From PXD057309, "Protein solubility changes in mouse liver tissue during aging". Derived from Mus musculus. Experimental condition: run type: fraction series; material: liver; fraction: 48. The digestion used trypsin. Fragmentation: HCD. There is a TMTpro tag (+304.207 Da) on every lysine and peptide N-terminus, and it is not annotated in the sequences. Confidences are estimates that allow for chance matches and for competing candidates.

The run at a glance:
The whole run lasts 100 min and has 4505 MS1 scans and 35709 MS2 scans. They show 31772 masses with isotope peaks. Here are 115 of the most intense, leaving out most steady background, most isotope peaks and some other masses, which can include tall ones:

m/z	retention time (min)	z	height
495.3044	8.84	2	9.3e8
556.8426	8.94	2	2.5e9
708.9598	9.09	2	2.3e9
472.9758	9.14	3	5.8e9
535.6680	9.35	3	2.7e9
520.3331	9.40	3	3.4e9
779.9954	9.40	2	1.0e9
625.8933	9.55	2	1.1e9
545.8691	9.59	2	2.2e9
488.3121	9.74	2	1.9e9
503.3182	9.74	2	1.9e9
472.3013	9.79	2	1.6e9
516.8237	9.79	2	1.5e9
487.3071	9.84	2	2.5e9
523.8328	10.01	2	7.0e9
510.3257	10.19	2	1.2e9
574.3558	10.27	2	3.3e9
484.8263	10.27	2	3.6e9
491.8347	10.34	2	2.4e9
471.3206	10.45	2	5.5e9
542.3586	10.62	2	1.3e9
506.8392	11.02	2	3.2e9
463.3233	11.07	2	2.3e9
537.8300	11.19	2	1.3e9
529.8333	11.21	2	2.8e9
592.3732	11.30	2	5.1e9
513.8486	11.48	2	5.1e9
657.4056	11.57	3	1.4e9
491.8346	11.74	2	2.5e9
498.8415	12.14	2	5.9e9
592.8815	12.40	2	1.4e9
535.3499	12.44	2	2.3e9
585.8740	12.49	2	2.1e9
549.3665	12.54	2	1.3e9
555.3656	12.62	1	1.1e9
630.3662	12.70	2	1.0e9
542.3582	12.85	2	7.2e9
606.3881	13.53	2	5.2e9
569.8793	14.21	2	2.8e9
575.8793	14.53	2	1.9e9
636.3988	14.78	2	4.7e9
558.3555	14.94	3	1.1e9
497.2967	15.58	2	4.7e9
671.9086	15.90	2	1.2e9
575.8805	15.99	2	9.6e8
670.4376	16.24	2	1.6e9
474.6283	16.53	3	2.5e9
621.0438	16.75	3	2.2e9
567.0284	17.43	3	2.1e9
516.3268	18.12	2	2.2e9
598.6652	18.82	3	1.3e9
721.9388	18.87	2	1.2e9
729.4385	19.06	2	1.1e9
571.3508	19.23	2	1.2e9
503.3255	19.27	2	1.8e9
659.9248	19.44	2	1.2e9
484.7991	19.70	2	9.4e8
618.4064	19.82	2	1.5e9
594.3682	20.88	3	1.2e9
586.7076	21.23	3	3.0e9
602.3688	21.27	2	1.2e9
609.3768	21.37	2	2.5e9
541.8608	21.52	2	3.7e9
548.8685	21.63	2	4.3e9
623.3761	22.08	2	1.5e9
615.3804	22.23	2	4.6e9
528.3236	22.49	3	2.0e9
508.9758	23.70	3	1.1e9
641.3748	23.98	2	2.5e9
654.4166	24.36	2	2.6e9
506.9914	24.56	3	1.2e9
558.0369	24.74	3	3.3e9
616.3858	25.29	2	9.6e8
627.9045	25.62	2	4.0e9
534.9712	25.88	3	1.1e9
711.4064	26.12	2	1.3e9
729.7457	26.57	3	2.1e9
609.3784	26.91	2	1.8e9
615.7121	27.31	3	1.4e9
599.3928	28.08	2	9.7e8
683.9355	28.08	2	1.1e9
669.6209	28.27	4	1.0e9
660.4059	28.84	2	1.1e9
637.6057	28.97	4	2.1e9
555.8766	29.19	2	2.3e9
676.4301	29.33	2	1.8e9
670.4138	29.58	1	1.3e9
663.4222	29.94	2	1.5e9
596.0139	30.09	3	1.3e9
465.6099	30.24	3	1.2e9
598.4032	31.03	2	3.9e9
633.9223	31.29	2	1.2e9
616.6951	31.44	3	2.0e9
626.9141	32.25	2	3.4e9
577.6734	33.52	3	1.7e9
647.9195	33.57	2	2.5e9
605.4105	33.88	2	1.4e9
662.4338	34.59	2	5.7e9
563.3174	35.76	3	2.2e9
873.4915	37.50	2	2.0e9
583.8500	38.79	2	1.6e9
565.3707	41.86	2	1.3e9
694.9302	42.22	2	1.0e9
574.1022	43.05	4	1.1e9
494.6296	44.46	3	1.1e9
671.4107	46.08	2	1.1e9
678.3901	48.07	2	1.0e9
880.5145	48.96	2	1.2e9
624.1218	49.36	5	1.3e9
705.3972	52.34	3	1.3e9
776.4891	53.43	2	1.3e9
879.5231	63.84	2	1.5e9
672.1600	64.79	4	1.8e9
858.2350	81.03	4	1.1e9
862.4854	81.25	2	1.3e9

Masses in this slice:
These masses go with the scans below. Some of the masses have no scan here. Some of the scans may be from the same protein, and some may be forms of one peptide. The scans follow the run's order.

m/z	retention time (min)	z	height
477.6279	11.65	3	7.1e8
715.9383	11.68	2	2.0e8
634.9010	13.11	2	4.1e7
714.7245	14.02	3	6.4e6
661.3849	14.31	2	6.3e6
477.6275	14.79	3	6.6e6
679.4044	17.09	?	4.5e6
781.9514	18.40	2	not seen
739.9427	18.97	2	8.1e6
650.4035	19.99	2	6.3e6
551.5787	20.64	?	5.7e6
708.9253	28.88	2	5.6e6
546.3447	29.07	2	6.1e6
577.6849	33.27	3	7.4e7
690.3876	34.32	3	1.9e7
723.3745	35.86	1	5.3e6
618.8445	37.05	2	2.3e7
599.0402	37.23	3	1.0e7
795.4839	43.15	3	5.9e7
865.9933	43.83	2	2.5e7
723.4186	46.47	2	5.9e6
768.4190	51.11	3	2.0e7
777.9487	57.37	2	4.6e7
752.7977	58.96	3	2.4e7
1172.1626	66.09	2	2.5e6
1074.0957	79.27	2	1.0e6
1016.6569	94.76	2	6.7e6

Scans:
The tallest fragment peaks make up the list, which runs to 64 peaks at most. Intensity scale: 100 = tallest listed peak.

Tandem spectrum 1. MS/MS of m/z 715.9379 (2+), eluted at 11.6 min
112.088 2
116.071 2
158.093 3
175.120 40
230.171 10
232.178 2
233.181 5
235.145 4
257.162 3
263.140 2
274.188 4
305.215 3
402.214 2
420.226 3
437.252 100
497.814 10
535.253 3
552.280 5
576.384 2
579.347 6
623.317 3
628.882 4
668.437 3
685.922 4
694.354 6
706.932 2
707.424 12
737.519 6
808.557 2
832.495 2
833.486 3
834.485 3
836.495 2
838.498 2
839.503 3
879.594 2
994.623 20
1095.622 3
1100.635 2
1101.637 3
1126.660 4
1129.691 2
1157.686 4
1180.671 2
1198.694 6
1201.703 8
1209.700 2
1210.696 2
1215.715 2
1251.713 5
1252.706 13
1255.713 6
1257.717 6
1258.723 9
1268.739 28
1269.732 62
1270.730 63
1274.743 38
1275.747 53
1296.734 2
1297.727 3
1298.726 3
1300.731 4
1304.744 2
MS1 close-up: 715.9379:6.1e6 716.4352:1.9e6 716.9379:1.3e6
Explained peaks: 437.252 y3 | 175.120 y1 | 994.623 b4 | 707.424 precursor-NH3^2 | 497.814 b4^2 | 694.354 y6 | 737.519 b1 | 579.347 b5^2 | 552.280 y4 | 628.882 b6^2 | 1157.686 b5 | 274.188 y2 | 305.215 intact tag | 623.317 y5 | 535.253 y4-NH3 | 420.226 y3-NH3 | 158.093 y1-NH3 | 257.162 y2-NH3 | 112.088 imm(R-NH3) | 706.932 precursor-H2O^2 | 808.557 b2 | 879.594 b3 | 1129.691 a5
Peptide matches:
1. KAADYVR	firm, 99%
Protein: Mitochondrial pyruvate carrier 1 (Mpc1, P63030)

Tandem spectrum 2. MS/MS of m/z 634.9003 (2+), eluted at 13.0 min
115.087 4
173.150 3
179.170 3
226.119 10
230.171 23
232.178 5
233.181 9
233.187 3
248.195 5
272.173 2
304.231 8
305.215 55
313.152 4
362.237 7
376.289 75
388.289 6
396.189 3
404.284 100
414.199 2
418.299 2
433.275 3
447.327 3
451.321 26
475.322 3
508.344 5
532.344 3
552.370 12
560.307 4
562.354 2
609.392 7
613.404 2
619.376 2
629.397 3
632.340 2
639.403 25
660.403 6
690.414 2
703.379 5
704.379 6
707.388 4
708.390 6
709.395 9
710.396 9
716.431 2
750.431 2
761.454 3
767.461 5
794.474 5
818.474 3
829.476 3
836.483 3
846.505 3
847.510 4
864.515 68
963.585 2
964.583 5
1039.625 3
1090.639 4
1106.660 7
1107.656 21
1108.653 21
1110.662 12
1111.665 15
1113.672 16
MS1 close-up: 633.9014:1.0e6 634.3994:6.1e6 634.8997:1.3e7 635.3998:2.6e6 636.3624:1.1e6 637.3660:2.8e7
Explained peaks: 305.215 intact tag | 451.321 y1 | 362.237 b1 | 609.392 y3 | 660.403 b4 | 794.474 y5 | 508.344 y2 | 818.474 b6 | 475.322 b2 | 532.344 b3 | 761.454 b5 | 447.327 a2
Peptide matches:
1. GIGQTGK	good, 90%
Protein: Scavenger receptor class B member 1 (Scarb1, Q61009)

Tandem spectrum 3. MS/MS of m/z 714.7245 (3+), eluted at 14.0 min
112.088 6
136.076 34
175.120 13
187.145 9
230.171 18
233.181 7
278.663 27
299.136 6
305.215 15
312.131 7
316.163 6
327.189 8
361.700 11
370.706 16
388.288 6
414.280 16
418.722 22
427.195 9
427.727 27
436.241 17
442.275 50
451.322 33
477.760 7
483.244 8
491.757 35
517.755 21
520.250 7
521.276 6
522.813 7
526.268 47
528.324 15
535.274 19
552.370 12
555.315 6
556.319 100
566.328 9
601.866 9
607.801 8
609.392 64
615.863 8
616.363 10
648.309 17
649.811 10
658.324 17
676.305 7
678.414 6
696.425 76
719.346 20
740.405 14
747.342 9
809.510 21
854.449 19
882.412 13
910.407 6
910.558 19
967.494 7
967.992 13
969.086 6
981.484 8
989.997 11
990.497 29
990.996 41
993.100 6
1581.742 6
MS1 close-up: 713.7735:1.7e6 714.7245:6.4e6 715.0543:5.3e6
Explained peaks: 556.319 b2 | 696.425 y4 | 609.392 y3 | 442.275 b1 | 526.268 b7-H2O^2 | 491.757 b6^2 | 136.076 imm(Y) | 451.322 y1 | 278.663 b2^2 | 427.727 b5^2 | 418.722 b5-H2O^2 | 809.510 y5 | 535.274 b7^2 | 854.449 b5 | 910.558 y6 | 658.324 b9-H2O^2 | 370.706 b4^2 | 414.280 a1 | 528.324 a2 | 305.215 intact tag | 740.405 b4 | 552.370 y2 | 361.700 b4-H2O^2 | 427.195 int(PSNQ) | 483.244 b6-NH3^2 | 607.801 b8-H2O^2 | 327.189 b3^2 | 678.414 y4-H2O | 299.136 int(NPS)
Peptide matches:
1. HNPSNQSYTLSGTK	firm, 99%
Protein: Glutaryl-CoA dehydrogenase, mitochondrial (Gcdh, Q60759)

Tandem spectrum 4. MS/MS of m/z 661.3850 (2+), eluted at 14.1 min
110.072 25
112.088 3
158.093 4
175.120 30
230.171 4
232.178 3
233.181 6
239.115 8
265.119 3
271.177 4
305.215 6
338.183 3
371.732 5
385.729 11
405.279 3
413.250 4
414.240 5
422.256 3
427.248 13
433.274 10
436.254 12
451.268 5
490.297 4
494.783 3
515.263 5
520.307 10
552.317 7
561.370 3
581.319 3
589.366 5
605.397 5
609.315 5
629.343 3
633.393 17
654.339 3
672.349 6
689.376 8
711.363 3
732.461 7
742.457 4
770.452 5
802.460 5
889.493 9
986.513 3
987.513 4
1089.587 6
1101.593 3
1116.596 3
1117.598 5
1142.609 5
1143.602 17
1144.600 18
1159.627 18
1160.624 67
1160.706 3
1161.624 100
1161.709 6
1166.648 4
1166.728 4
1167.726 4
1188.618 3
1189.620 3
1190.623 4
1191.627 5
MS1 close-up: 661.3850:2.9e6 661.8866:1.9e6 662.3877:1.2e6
Explained peaks: 175.120 y1 | 110.072 imm(H) | 633.393 b3 | 427.248 b5-H2O^2 | 436.254 b5^2 | 385.729 b4^2 | 520.307 b2 | 433.274 b1 | 889.493 y7 | 689.376 y5 | 552.317 y4 | 305.215 intact tag | 672.349 y5-NH3 | 451.268 y3 | 605.397 a3 | 770.452 b4 | 802.460 y6 | 515.263 int(LHTY) | 271.177 y2-NH3 | 158.093 y1-NH3 | 742.457 a4 | 405.279 a1 | 338.183 int(SLH) | 112.088 imm(R-NH3)
Peptide matches:
1. QSLHTYLR	firm, 99%
Protein: Nucleolar protein 56 (Nop56, Q9D6Z1)

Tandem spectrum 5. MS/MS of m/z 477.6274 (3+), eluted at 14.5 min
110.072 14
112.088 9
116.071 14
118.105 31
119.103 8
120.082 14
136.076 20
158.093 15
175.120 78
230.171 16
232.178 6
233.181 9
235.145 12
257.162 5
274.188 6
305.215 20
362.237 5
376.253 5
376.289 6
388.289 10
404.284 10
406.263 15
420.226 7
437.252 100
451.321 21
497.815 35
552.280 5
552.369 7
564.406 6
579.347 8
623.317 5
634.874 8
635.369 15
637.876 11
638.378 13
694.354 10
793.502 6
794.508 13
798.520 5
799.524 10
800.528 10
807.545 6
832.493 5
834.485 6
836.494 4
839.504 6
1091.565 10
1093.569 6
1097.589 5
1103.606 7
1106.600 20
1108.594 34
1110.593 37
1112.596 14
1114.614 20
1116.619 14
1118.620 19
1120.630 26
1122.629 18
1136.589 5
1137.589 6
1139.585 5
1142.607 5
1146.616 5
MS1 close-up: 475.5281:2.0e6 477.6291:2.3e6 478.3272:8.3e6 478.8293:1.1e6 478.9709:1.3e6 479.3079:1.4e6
Same neutral mass as scan 1, in a different charge state, but 3 min later. Recurring here: scan 1's b4^2, b5^2, y1, y2, y3, y4, y5 and y6.
Explained peaks: 437.252 y3 | 175.120 y1 | 497.815 b4^2 | 136.076 imm(Y) | 305.215 intact tag | 158.093 y1-NH3 | 694.354 y6 | 112.088 imm(R-NH3) | 579.347 b5^2 | 420.226 y3-NH3 | 274.188 y2 | 257.162 y2-NH3 | 552.280 y4 | 623.317 y5
Peptide matches:
1. KAADYVR	firm, 99%
Protein: Mitochondrial pyruvate carrier 1 (Mpc1, P63030)

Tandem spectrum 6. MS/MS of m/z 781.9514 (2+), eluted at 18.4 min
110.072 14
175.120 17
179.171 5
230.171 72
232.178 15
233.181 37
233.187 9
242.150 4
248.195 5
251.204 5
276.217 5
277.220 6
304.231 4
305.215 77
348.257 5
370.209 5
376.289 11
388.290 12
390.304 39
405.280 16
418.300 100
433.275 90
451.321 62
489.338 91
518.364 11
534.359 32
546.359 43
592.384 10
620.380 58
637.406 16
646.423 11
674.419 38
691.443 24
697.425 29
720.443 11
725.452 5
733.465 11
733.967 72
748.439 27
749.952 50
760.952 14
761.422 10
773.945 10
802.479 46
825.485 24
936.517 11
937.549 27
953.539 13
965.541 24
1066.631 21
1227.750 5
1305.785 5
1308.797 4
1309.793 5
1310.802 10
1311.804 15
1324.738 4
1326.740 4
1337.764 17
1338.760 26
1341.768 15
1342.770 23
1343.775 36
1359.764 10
Explained peaks: 433.275 b1 | 305.215 intact tag | 451.321 y1 | 749.952 precursor-CH4SO^2 | 802.479 b4 | 546.359 b2 | 674.419 b3 | 534.359 y2-CH4SO | 697.425 y3-CH4SO | 937.549 a5 | 965.541 b5 | 825.485 y4-CH4SO | 1066.631 y6-CH4SO | 405.280 a1 | 953.539 y5-CH4SO | 518.364 a2 | 646.423 a3 | 761.422 y3 | 370.209 int(IQQ)
Peptide matches:
1. QIQQYM[Oxidation]K	firm, 99%
Protein: Heat shock 70 kDa protein 4 (Hspa4, Q61316)

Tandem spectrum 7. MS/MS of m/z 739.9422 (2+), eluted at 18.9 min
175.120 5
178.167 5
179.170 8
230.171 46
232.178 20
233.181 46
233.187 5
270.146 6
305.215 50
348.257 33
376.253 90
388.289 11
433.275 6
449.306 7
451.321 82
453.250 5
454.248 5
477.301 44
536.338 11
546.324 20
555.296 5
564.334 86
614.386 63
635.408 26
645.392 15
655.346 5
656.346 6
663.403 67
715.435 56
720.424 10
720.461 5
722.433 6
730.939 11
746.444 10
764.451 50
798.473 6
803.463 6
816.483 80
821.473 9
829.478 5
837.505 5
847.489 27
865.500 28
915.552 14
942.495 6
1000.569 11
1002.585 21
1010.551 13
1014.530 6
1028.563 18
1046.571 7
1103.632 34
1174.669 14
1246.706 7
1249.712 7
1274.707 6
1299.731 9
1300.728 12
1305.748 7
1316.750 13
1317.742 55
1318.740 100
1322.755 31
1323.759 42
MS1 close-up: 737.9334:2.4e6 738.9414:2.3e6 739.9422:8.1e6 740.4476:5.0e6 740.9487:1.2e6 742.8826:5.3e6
Explained peaks: 376.253 b1 | 564.334 b3 | 451.321 y1 | 816.483 y4 | 663.403 b4 | 614.386 y2 | 715.435 y3 | 305.215 intact tag | 764.451 b5 | 477.301 b2 | 1103.632 y7 | 348.257 a1 | 865.500 b6 | 847.489 b6-H2O | 635.408 a4 | 1002.585 y6 | 546.324 b3-H2O | 1028.563 b7 | 645.392 b4-H2O | 915.552 y5 | 1010.551 b7-H2O | 1000.569 a7 | 536.338 a3 | 730.939 precursor-H2O^2 | 746.444 b5-H2O | 449.306 a2 | 798.473 y4-H2O | 837.505 a6
Peptide matches:
1. ATSVTTYK	firm, 99%
Protein: Microsomal triglyceride transfer protein large subunit (Mttp, O08601)

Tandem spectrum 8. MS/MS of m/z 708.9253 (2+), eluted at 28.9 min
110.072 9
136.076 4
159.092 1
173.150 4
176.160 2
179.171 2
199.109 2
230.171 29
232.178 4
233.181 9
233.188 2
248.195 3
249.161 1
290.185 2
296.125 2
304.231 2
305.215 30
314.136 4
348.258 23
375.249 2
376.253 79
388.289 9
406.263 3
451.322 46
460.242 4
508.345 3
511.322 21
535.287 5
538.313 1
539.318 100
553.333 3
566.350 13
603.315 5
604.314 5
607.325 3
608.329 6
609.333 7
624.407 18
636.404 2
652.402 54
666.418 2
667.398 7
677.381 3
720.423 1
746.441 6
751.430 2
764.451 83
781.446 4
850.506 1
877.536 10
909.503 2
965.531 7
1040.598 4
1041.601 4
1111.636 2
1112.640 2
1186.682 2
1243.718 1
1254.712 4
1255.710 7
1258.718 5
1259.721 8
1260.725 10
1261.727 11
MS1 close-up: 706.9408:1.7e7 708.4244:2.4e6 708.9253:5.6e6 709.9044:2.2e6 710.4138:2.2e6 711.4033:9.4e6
Explained peaks: 539.318 b2 | 764.451 y4 | 376.253 b1 | 652.402 b3 | 451.322 y1 | 305.215 intact tag | 348.258 a1 | 511.322 a2 | 624.407 a3 | 566.350 y2 | 877.536 y5 | 667.398 y3 | 965.531 b6 | 746.441 y4-H2O | 1041.601 y6+i | 314.136 int(PTD) | 136.076 imm(Y) | 1040.598 y6 | 296.125 int(PTD-H2O) | 199.109 int(PT) | 850.506 b5
Peptide matches:
1. AYLPTDK with an M+1 precursor	good, 85%
Protein: Ubiquitin-like-conjugating enzyme ATG3 (Atg3, Q9CPX6)

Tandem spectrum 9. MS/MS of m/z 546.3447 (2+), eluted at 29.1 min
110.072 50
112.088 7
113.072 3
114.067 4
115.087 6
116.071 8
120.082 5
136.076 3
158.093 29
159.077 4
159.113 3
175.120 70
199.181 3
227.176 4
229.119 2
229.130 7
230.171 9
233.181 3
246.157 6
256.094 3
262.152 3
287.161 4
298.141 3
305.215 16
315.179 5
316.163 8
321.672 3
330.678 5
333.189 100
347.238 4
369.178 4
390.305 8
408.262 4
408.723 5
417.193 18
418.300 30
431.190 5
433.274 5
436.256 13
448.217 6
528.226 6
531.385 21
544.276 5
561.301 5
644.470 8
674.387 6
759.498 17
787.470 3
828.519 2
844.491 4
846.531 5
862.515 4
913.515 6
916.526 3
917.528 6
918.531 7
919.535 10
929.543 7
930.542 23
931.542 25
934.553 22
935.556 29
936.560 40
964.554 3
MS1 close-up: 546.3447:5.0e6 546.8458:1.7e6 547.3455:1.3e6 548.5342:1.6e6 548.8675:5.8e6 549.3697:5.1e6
Explained peaks: 333.189 y3 | 175.120 y1 | 418.300 b1 | 158.093 y1-NH3 | 531.385 b2 | 759.498 b4 | 305.215 intact tag | 316.163 y3-NH3 | 644.470 b3 | 390.305 a1 | 112.088 imm(R-NH3) | 229.130 y2-NH3 | 674.387 y6 | 246.157 y2 | 448.217 y4 | 846.531 b5 | 431.190 y4-NH3 | 315.179 y3-H2O | 544.276 y5-NH3 | 561.301 y5 | 227.176 int(IL) | 159.077 int(SA) | 199.181 int(IL-CO) | 828.519 b5-H2O | 229.119 int(LD)
Peptide matches:
1. LILDSAR	firm, 99%
Protein: Transketolase (Tkt, P40142)

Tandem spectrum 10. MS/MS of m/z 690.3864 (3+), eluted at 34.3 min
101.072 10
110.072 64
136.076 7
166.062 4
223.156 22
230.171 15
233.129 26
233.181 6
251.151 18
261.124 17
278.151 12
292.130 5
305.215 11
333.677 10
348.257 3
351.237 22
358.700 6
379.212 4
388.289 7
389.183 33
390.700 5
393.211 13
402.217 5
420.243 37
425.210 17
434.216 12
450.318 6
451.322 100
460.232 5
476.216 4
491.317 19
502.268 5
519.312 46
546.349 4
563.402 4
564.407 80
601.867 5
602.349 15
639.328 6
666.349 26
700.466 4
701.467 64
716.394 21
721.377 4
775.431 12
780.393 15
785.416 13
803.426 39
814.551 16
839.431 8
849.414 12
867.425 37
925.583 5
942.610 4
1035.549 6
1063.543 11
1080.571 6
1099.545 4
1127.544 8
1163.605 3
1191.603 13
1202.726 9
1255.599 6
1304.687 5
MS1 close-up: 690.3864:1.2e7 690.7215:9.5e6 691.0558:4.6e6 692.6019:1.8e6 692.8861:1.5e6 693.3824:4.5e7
Explained peaks: 451.322 y1 | 564.407 y2 | 701.467 y3 | 110.072 imm(H) | 519.312 b2 | 803.426 b5-CH4SO | 420.243 b1 | 867.425 b5 | 389.183 int(PYQ) | 666.349 b3 | 233.129 int(PY-CO) | 223.156 int(IH-CO) | 351.237 y3^2 | 716.394 b4-CH4SO | 491.317 a2 | 251.151 int(IH) | 261.124 int(PY) | 814.551 y4 | 602.349 b3-CH4SO | 780.393 b4 | 1191.603 b8-CH4SO | 849.414 b5-H2O | 305.215 intact tag | 1063.543 b7-CH4SO | 101.072 imm(Q) | 1202.726 y7 | 839.431 a5 | 1127.544 b7 | 136.076 imm(Y) | 639.328 int(PYQIH) | 1255.599 b8 | 292.130 int(YQ) | 1304.687 b9-CH4SO | 601.867 y7^2 | 925.583 y5-NH3 | 502.268 int(PYQI) | 942.610 y5 | 379.212 int(QIH) | 476.216 int(SPYQ) | 1099.545 a7
Peptide matches:
1. DVM[Oxidation]NSPYQIHIK	firm, 99%
Protein: Bile acid-CoA:amino acid N-acyltransferase (Baat, Q91X34)

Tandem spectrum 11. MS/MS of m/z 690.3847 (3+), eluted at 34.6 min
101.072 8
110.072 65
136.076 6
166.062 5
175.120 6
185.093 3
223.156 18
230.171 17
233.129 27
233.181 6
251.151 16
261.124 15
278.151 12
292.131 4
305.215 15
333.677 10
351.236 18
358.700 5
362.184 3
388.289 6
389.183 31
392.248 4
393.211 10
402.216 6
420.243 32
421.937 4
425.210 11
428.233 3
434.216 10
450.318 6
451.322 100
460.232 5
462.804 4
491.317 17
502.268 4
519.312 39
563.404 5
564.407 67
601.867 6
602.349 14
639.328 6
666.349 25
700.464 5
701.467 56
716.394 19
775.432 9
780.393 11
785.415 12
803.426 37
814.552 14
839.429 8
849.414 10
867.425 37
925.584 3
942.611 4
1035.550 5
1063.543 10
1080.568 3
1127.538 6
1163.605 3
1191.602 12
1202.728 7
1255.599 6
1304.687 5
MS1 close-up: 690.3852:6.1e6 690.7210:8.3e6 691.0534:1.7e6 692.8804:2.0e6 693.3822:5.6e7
The same precursor as scan 10 and at about the same time. The peaks in common include that scan's y1, y2, y3, y3^2, y4, y5, y7 and y7^2.
Explained peaks: 451.322 y1 | 564.407 y2 | 110.072 imm(H) | 701.467 y3 | 519.312 b2 | 867.425 b5 | 803.426 b5-CH4SO | 420.243 b1 | 389.183 int(PYQ) | 233.129 int(PY-CO) | 666.349 b3 | 716.394 b4-CH4SO | 223.156 int(IH-CO) | 351.236 y3^2 | 491.317 a2 | 251.151 int(IH) | 305.215 intact tag | 261.124 int(PY) | 814.552 y4 | 602.349 b3-CH4SO | 1191.602 b8-CH4SO | 780.393 b4 | 849.414 b5-H2O | 1063.543 b7-CH4SO | 101.072 imm(Q) | 839.429 a5 | 1202.728 y7 | 601.867 y7^2 | 1255.599 b8 | 136.076 imm(Y) | 1127.538 b7 | 639.328 int(PYQIH) | 1304.687 b9-CH4SO | 292.131 int(YQ) | 502.268 int(PYQI) | 392.248 a1 | 942.611 y5 | 185.093 int(SP) | 925.584 y5-NH3
Peptide matches:
1. DVM[Oxidation]NSPYQIHIK	firm, 99%
Protein: Bile acid-CoA:amino acid N-acyltransferase (Baat, Q91X34)

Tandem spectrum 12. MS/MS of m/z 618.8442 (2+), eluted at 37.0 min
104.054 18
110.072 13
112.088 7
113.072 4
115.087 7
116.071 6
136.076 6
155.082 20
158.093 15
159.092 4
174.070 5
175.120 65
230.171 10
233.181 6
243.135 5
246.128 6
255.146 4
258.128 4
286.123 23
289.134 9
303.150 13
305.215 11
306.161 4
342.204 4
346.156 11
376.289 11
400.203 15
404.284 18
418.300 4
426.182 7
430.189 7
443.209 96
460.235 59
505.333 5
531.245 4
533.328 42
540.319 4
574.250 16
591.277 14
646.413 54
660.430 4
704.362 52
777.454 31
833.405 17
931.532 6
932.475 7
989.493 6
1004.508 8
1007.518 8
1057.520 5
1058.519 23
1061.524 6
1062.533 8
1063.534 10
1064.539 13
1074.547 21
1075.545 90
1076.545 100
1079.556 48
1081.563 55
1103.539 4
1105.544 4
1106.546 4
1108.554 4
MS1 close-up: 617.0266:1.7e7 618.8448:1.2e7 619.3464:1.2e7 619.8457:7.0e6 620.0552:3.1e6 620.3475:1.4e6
Explained peaks: 443.209 y4-NH3 | 175.120 y1 | 460.235 y4 | 646.413 b3 | 704.362 y6 | 533.328 b2 | 777.454 b4 | 286.123 int(MPG) | 155.082 int(PG) | 404.284 b1 | 104.054 imm(M) | 833.405 y7 | 574.250 y5-NH3 | 158.093 y1-NH3 | 591.277 y5 | 346.156 y3-NH3 | 305.215 intact tag | 376.289 a1 | 289.134 y2-NH3 | 112.088 imm(R-NH3) | 931.532 b6 | 243.135 int(EL) | 505.333 a2 | 306.161 y2
Peptide matches:
1. VELMPGMR	firm, 99%
Protein: Protein flightless-1 homolog (Flii, Q9JJ28)

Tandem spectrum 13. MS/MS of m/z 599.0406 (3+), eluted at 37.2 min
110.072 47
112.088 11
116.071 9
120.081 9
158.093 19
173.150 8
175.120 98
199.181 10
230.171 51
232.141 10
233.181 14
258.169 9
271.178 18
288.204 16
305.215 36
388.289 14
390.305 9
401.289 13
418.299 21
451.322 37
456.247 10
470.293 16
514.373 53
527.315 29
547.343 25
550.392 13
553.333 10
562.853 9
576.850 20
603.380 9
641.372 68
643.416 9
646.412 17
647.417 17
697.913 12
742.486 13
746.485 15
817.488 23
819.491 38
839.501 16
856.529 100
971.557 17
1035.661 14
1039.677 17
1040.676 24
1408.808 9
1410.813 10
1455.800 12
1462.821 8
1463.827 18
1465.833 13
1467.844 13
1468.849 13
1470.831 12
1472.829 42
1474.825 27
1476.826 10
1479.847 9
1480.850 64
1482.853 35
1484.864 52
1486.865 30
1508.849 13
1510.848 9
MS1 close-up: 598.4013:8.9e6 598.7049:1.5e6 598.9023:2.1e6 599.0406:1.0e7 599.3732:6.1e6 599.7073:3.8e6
Explained peaks: 856.529 y7 | 175.120 y1 | 641.372 b6^2 | 514.373 y4 | 305.215 intact tag | 527.315 b4^2 | 576.850 b5^2 | 158.093 y1-NH3 | 271.178 y2-NH3 | 971.557 y8 | 470.293 b3^2 | 839.501 y7-NH3 | 288.204 y2 | 401.289 y3 | 742.486 y6 | 697.913 b7^2 | 112.088 imm(R-NH3) | 456.247 int(NVEL) | 643.416 y5
Peptide matches:
1. SKDNVELILR	firm, 99%
Protein: ARF GTPase-activating protein GIT2 (Git2, Q9JLQ2)

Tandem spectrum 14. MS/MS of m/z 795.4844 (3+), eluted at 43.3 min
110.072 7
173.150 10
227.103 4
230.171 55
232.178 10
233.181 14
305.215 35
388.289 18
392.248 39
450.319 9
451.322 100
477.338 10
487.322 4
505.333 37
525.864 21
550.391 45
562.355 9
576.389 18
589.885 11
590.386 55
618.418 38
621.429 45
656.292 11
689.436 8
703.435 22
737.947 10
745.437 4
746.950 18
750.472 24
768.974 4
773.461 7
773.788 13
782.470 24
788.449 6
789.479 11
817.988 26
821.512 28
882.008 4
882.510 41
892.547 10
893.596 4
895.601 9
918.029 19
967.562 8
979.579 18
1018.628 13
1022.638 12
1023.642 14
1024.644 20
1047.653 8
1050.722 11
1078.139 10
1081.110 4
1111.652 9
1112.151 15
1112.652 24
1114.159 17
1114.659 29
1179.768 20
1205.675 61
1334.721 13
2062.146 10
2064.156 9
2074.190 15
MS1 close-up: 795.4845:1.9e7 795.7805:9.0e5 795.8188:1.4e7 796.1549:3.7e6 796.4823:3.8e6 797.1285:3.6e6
Explained peaks: 451.322 y1 | 1205.675 y9 | 590.386 b5^2 | 550.391 y2 | 621.429 y3 | 882.510 b11^2 | 392.248 b1 | 618.418 b3 | 505.333 b2 | 305.215 intact tag | 821.512 y5 | 817.988 b10^2 | 750.472 y4 | 782.470 b9^2 | 703.435 b7^2 | 525.864 b4^2 | 1179.768 b5 | 918.029 b12^2 | 979.579 y7 | 746.950 b8^2 | 1334.721 y10 | 789.479 precursor-H2O^3 | 1050.722 b4 | 892.547 y6 | 477.338 a2 | 737.947 b8-H2O^2 | 562.355 int(KE) | 967.562 b13^2 | 773.461 b9-H2O^2 | 788.449 int(KEPE) | 227.103 int(EP) | 487.322 b2-H2O
Peptide matches:
1. SIIKEPESAAEAVK	firm, 99%
Protein: ATP-dependent clpX-like chaperone, mitochondrial (Clpx, Q9JHS4)

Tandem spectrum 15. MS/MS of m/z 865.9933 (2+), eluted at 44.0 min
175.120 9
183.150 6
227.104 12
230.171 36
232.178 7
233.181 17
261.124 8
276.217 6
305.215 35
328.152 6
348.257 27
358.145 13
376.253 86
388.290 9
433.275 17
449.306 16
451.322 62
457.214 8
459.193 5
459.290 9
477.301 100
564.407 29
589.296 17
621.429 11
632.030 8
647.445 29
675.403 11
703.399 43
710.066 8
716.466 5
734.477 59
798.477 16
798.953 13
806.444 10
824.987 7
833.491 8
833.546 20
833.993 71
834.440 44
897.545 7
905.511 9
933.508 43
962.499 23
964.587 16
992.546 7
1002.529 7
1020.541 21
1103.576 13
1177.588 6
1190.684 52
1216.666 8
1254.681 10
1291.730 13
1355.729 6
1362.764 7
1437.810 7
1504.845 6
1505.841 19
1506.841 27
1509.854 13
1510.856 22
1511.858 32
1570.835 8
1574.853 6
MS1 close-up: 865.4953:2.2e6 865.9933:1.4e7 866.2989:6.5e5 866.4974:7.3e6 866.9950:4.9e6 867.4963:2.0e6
Explained peaks: 477.301 b2 | 376.253 b1 | 833.993 precursor-CH4SO^2 | 451.322 y1 | 734.477 y4-CH4SO | 1190.684 y8-CH4SO | 834.440 b5 | 933.508 b6 | 703.399 b4 | 305.215 intact tag | 647.445 y3-CH4SO | 564.407 y2 | 348.257 a1 | 1020.541 b7 | 833.546 y5-CH4SO | 964.587 y6-CH4SO | 798.477 y4 | 449.306 a2 | 1291.730 y9-CH4SO | 358.145 int(PEM) | 1103.576 b8-CH4SO | 227.104 int(PE) | 675.403 a4 | 806.444 a5 | 1254.681 y8 | 459.290 b2-H2O | 905.511 a6 | 1216.666 b9-CH4SO | 457.214 int(PEMV) | 992.546 a7 | 1002.529 b7-H2O | 897.545 y5 | 328.152 int(TPE) | 1355.729 y9 | 459.193 int(TPEM)
Peptide matches:
1. ATPEMVSM[Oxidation]LK	firm, 99%
Protein: Glutaryl-CoA dehydrogenase, mitochondrial (Gcdh, Q60759)

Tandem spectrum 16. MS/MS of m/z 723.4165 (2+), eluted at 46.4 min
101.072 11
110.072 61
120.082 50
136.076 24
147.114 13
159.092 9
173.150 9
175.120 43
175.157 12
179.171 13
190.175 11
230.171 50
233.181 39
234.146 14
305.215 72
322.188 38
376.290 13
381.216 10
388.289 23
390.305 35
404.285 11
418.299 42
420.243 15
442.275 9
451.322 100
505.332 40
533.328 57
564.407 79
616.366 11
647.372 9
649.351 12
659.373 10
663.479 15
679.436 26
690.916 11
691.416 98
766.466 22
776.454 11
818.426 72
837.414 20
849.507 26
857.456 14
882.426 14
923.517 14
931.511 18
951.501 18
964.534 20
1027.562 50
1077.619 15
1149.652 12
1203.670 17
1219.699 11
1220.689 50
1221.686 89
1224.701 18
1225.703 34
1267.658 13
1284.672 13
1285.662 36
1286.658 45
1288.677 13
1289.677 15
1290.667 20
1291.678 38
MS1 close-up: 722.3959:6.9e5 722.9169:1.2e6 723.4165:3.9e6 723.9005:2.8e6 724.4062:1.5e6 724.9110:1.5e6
Explained peaks: 451.322 y1 | 691.416 precursor-CH4SO^2 | 564.407 y2 | 305.215 intact tag | 818.426 b5-CH4SO | 533.328 b2 | 418.299 b1 | 505.332 a2 | 390.305 a1 | 679.436 y3 | 849.507 y5-CH4SO | 766.466 y4 | 964.534 y6-CH4SO | 931.511 b6-CH4SO | 882.426 b5 | 616.366 b3-CH4SO
Peptide matches:
1. LDM[Oxidation]SDLK	firm, 99%
Protein: Stearoyl-CoA desaturase 2 (Scd2, P13011) (or a close relative)

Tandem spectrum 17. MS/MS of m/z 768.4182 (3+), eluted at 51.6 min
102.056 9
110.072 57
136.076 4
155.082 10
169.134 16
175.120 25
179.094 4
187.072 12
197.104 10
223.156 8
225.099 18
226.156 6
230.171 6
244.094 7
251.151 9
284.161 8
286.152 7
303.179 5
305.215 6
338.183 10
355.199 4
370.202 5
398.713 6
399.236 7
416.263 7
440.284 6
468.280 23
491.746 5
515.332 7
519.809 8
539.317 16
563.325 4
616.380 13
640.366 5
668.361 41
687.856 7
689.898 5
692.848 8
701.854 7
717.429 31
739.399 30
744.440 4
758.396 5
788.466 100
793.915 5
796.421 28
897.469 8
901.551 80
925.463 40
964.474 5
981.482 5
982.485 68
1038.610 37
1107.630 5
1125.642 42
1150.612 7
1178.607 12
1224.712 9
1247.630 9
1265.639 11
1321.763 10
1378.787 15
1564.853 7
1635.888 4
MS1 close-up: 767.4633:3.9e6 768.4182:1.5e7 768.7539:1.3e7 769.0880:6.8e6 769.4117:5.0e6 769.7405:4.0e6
Explained peaks: 788.466 y7 | 901.551 y8 | 982.485 b7 | 110.072 imm(H) | 1125.642 y10 | 668.361 b3 | 925.463 b6 | 1038.610 y9 | 717.429 y6 | 739.399 b4 | 796.421 b5 | 175.120 y1 | 468.280 b1 | 225.099 int(SH) | 539.317 b2 | 1378.787 y13 | 616.380 y5 | 1178.607 b9 | 187.072 int(GE) | 1265.639 b10 | 155.082 int(GP) | 338.183 int(SHL) | 197.104 int(SH-CO) | 1321.763 y12 | 251.151 int(HL) | 1247.630 b10-H2O | 1224.712 y11 | 102.056 imm(E) | 519.809 y9^2 | 223.156 int(HL-CO) | 897.469 a6 | 284.161 int(PVS) | 692.848 b11-H2O^2 | 416.263 y3 | 286.152 y2-NH3 | 701.854 b11^2 | 399.236 y3-NH3 | 244.094 int(GEG) | 1150.612 a9 | 515.332 y4 | 1564.853 y15 | 305.215 intact tag | 440.284 a1 | 689.898 y13^2 | 1107.630 y10-H2O | 640.366 a3 | 758.396 b12^2 | 793.915 b13^2 | 964.474 b7-H2O | 303.179 y2 | 1635.888 y16 | 136.076 imm(Y) | 563.325 y10^2
Peptide matches:
1. YAEAGEGPVSHLATTVLQR	firm, 99%
Protein: Microsomal triglyceride transfer protein large subunit (Mttp, O08601)

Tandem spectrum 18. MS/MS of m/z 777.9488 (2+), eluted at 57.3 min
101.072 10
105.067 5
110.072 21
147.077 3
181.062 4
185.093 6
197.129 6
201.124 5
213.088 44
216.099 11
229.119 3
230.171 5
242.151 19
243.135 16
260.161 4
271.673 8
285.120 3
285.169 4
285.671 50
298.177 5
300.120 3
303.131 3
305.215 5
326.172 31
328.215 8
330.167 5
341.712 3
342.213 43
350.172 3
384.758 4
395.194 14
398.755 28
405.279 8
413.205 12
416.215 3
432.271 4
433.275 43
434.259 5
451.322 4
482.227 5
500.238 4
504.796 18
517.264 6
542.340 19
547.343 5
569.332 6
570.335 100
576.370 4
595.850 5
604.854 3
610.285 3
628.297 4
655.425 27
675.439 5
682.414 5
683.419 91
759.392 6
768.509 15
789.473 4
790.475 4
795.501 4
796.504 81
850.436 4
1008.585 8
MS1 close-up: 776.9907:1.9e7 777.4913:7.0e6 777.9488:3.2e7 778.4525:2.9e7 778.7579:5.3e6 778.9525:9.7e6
Explained peaks: 570.335 b2 | 683.419 b3 | 796.504 b4 | 213.088 int(PD) | 433.275 b1 | 326.172 int(LPD) | 655.425 a3 | 110.072 imm(H) | 542.340 a2 | 242.151 y2-H2O | 504.796 b6^2 | 243.135 y2-NH3 | 768.509 a4 | 413.205 int(PDLS) | 216.099 int(SQ) | 101.072 imm(Q) | 1008.585 b6 | 405.279 a1 | 185.093 int(PD-CO) | 759.392 y7 | 305.215 intact tag | 201.124 int(LS) | 330.167 y3-NH3 | 595.850 b8-H2O^2 | 260.161 y2 | 500.238 int(PDLSS) | 628.297 int(PDLSSQ) | 416.215 y4-H2O | 285.120 int(SSQ-H2O) | 229.119 int(DL) | 303.131 int(SSQ) | 604.854 b8^2
Peptide matches:
1. QHLLPDLSSQL	firm, 99%
Protein: Bile acid-CoA:amino acid N-acyltransferase (Baat, Q91X34)

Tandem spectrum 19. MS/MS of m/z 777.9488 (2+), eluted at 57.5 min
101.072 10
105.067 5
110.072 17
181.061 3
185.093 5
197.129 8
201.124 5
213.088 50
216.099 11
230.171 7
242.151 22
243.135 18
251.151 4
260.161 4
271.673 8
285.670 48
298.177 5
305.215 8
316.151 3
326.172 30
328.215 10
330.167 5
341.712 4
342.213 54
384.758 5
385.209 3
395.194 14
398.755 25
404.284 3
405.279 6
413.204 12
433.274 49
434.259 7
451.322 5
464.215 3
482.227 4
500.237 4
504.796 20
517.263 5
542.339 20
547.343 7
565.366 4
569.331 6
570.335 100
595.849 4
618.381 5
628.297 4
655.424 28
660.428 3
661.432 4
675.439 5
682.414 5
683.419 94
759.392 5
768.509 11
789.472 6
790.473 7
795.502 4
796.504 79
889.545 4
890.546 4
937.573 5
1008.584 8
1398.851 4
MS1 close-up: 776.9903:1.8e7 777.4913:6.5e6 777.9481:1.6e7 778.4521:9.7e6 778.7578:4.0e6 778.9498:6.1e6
Same precursor as scan 18 and at about the same time. Recurring here: that scan's b1, b2, b3, b4, b6, b6^2, y2 and y7.
Explained peaks: 570.335 b2 | 683.419 b3 | 796.504 b4 | 213.088 int(PD) | 433.274 b1 | 326.172 int(LPD) | 655.424 a3 | 242.151 y2-H2O | 504.796 b6^2 | 542.339 a2 | 243.135 y2-NH3 | 110.072 imm(H) | 413.204 int(PDLS) | 768.509 a4 | 216.099 int(SQ) | 101.072 imm(Q) | 305.215 intact tag | 1008.584 b6 | 405.279 a1 | 185.093 int(PD-CO) | 201.124 int(LS) | 330.167 y3-NH3 | 759.392 y7 | 595.849 b8-H2O^2 | 500.237 int(PDLSS) | 628.297 int(PDLSSQ) | 251.151 int(HL) | 260.161 y2 | 316.151 int(DLS)
Peptide matches:
1. QHLLPDLSSQL	firm, 99%
Protein: Bile acid-CoA:amino acid N-acyltransferase (Baat, Q91X34)

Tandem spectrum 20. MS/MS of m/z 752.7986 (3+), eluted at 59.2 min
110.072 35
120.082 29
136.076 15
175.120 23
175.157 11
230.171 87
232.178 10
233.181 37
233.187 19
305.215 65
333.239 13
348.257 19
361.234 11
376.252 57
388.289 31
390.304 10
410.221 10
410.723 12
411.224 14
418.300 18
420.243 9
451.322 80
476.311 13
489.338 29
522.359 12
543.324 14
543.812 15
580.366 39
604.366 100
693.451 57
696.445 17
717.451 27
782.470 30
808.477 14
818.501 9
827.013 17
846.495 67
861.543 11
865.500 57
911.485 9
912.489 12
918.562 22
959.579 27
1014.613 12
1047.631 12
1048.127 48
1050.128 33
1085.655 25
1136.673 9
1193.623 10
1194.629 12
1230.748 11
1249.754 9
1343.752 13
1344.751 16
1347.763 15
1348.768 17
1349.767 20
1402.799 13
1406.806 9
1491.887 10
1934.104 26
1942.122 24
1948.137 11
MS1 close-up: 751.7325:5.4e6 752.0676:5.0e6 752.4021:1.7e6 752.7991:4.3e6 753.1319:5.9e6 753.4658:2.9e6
Explained peaks: 604.366 b3 | 451.322 y1 | 846.495 b5 | 305.215 intact tag | 376.252 b1 | 865.500 y5 | 693.451 y3 | 580.366 y2 | 782.470 b9^2 | 489.338 b2 | 717.451 b4 | 959.579 b6 | 348.257 a1 | 696.445 b7^2 | 827.013 y9^2 | 808.477 y4 | 818.501 y9-NH3^2
Peptide matches:
1. ALDLELKGDIEK	firm, 99%
Protein: Annexin A1 (Anxa1, P10107)

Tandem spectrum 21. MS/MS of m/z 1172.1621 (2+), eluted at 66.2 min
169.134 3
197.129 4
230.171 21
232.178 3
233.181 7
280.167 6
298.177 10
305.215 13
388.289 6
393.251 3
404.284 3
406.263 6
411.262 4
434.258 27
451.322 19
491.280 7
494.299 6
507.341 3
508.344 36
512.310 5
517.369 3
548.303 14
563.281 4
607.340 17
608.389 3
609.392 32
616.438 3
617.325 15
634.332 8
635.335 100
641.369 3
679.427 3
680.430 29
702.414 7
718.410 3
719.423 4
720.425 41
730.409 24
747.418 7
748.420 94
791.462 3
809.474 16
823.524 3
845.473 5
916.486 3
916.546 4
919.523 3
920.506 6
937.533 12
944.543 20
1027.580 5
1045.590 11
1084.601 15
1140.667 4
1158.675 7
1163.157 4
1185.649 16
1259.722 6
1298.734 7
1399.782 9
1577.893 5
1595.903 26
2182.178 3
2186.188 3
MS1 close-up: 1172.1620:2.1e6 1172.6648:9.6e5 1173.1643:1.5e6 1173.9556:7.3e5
Explained peaks: 635.335 b4 | 748.420 b5 | 720.425 a5 | 508.344 y2 | 609.392 y3 | 680.430 y4 | 434.258 b1 | 1595.903 y12 | 730.409 b5-H2O | 944.543 b7 | 451.322 y1 | 607.340 a4 | 1185.649 y8 | 809.474 y5 | 617.325 b4-H2O | 1084.601 y7 | 548.303 b3 | 305.215 intact tag | 937.533 y6 | 1045.590 b8 | 298.177 int(SIP) | 1399.782 y10 | 1158.675 b9 | 491.280 b2 | 1298.734 y9 | 920.506 y6-NH3 | 280.167 int(SIP-H2O) | 406.263 a1 | 1259.722 b10 | 512.310 int(PVTLT) | 1577.893 y12-H2O | 1027.580 b8-H2O | 845.473 b6 | 916.546 a7 | 1163.157 precursor-H2O^2 | 1140.667 b9-H2O | 411.262 int(IPVT) | 197.129 int(PV) | 791.462 y5-H2O | 169.134 int(PV-CO) | 919.523 y6-H2O
Peptide matches:
1. EGGSIPVTLTFQEATGK	firm, 99%
Protein: Cytosolic non-specific dipeptidase (Cndp2, Q9D1A2)

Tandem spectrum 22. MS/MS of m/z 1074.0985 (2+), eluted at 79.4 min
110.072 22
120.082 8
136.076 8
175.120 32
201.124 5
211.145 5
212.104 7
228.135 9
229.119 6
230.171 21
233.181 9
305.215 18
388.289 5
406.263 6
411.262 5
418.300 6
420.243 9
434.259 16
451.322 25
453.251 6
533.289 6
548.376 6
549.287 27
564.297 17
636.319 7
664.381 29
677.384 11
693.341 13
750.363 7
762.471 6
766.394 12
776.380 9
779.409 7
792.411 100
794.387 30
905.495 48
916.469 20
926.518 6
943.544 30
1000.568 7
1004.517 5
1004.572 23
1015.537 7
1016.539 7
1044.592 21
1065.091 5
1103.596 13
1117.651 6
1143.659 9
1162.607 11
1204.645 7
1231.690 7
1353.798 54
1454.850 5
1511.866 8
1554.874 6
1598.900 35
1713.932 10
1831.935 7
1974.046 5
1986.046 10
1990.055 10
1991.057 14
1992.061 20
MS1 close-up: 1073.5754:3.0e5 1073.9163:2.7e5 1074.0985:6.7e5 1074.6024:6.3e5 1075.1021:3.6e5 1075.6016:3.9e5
Explained peaks: 1353.798 y12 | 1598.900 y15 | 175.120 y1 | 794.387 b5 | 943.544 y8 | 549.287 b2 | 1044.592 y9 | 305.215 intact tag | 434.259 b1 | 1103.596 b8 | 693.341 b4 | 766.394 a5 | 1713.932 y16 | 1143.659 y10 | 776.380 b5-H2O | 1511.866 y14 | 636.319 b3 | 1204.645 b9 | 926.518 y8-NH3 | 406.263 a1 | 533.289 y4 | 1065.091 precursor-H2O^2 | 1454.850 y13 | 411.262 int(TPLV)
Peptide matches:
1. EDSGTPLVTPSLLQMVR	firm, 99%
Protein: NHS-like protein 3 (Nhsl3, A2A7S8)

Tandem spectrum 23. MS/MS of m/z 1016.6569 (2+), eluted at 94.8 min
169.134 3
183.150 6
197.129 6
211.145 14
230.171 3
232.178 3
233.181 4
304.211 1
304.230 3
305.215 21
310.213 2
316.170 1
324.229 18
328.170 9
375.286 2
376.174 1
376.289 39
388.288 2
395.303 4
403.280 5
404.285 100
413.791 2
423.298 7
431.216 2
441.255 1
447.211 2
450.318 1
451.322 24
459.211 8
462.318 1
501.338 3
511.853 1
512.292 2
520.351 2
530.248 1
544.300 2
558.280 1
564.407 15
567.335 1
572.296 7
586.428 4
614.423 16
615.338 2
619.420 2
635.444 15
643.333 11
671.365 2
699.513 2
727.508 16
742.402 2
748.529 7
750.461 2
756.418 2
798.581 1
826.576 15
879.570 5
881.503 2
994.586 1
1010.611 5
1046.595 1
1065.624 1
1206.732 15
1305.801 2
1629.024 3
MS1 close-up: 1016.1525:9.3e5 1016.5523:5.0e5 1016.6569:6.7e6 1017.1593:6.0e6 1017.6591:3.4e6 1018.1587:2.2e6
Explained peaks: 404.285 b1 | 376.289 a1 | 451.322 y1 | 305.215 intact tag | 324.229 int(PII) | 614.423 b3 | 727.508 b4 | 635.444 y3 | 564.407 y2 | 826.576 b5 | 1206.732 y8 | 211.145 int(PI) | 643.333 int(PVMMLA) | 328.170 int(PVM) | 459.211 int(PVMM) | 423.298 int(PIIV) | 748.529 y4 | 572.296 int(PVMML) | 197.129 int(VP) | 183.150 int(PI-CO) | 879.570 y5 | 1010.611 y6 | 586.428 a3 | 169.134 int(VP-CO) | 501.338 b2 | 1629.024 y12 | 699.513 a4 | 1305.801 y9 | 520.351 int(PIIVP) | 447.211 int(MMLA) | 619.420 int(PIIVPV) | 310.213 int(IVP) | 376.174 int(MML) | 798.581 a5 | 316.170 int(MLA)
Peptide matches:
1. VPIIVPVMMLAIK	firm, 99%
Protein: AP-3 complex subunit beta-1 (Ap3b1, Q9Z1T1)

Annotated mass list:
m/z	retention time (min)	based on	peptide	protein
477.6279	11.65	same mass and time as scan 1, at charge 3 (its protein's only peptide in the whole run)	KAADYVR	Mpc1 (rests on one peptide)
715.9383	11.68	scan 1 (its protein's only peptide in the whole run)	KAADYVR	Mpc1 (rests on one peptide)
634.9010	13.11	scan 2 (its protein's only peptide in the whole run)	GIGQTGK	Scarb1 (rests on one peptide)
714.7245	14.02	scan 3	HNPSNQSYTLSGTK	Gcdh
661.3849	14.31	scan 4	QSLHTYLR	Nop56
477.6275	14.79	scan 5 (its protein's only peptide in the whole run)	KAADYVR	Mpc1 (rests on one peptide)
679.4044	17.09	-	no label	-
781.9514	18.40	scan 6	QIQQYM[Oxidation]K	Hspa4
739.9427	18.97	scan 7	ATSVTTYK	Mttp
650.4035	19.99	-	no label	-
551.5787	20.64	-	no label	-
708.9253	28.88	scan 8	AYLPTDK with an M+1 precursor	Atg3
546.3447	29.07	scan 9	LILDSAR	Tkt
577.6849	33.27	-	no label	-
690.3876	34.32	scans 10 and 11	DVM[Oxidation]NSPYQIHIK	Baat
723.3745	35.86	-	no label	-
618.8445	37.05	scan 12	VELMPGMR	Flii
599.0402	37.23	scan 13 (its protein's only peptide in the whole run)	SKDNVELILR	Git2 (rests on one peptide)
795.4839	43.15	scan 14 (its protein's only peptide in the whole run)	SIIKEPESAAEAVK	Clpx (rests on one peptide)
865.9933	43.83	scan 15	ATPEMVSM[Oxidation]LK	Gcdh
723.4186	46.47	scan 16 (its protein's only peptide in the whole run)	LDM[Oxidation]SDLK	Scd2 (or a close relative) (rests on one peptide)
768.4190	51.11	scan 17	YAEAGEGPVSHLATTVLQR	Mttp
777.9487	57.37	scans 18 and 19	QHLLPDLSSQL	Baat
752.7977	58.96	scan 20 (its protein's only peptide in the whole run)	ALDLELKGDIEK	Anxa1 (rests on one peptide)
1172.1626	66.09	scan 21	EGGSIPVTLTFQEATGK	Cndp2
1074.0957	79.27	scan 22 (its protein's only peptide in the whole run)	EDSGTPLVTPSLLQMVR	Nhsl3 (rests on one peptide)
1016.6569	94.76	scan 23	VPIIVPVMMLAIK	Ap3b1

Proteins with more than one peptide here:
- Scans 3 and 15: 2 peptides of Glutaryl-CoA dehydrogenase, mitochondrial (Gcdh, Q60759). These scans cover residues 197-210 and 362-371 of its 438 residues.
- Scans 7 and 17: 2 peptides of Microsomal triglyceride transfer protein large subunit (Mttp, O08601). These scans cover residues 214-221 and 492-510 of its 894 residues.
- Scans 10, 11, 18 and 19: 2 peptides of Bile acid-CoA:amino acid N-acyltransferase (Baat, Q91X34). These scans cover residues 95-106 and 410-420 of its 420 residues.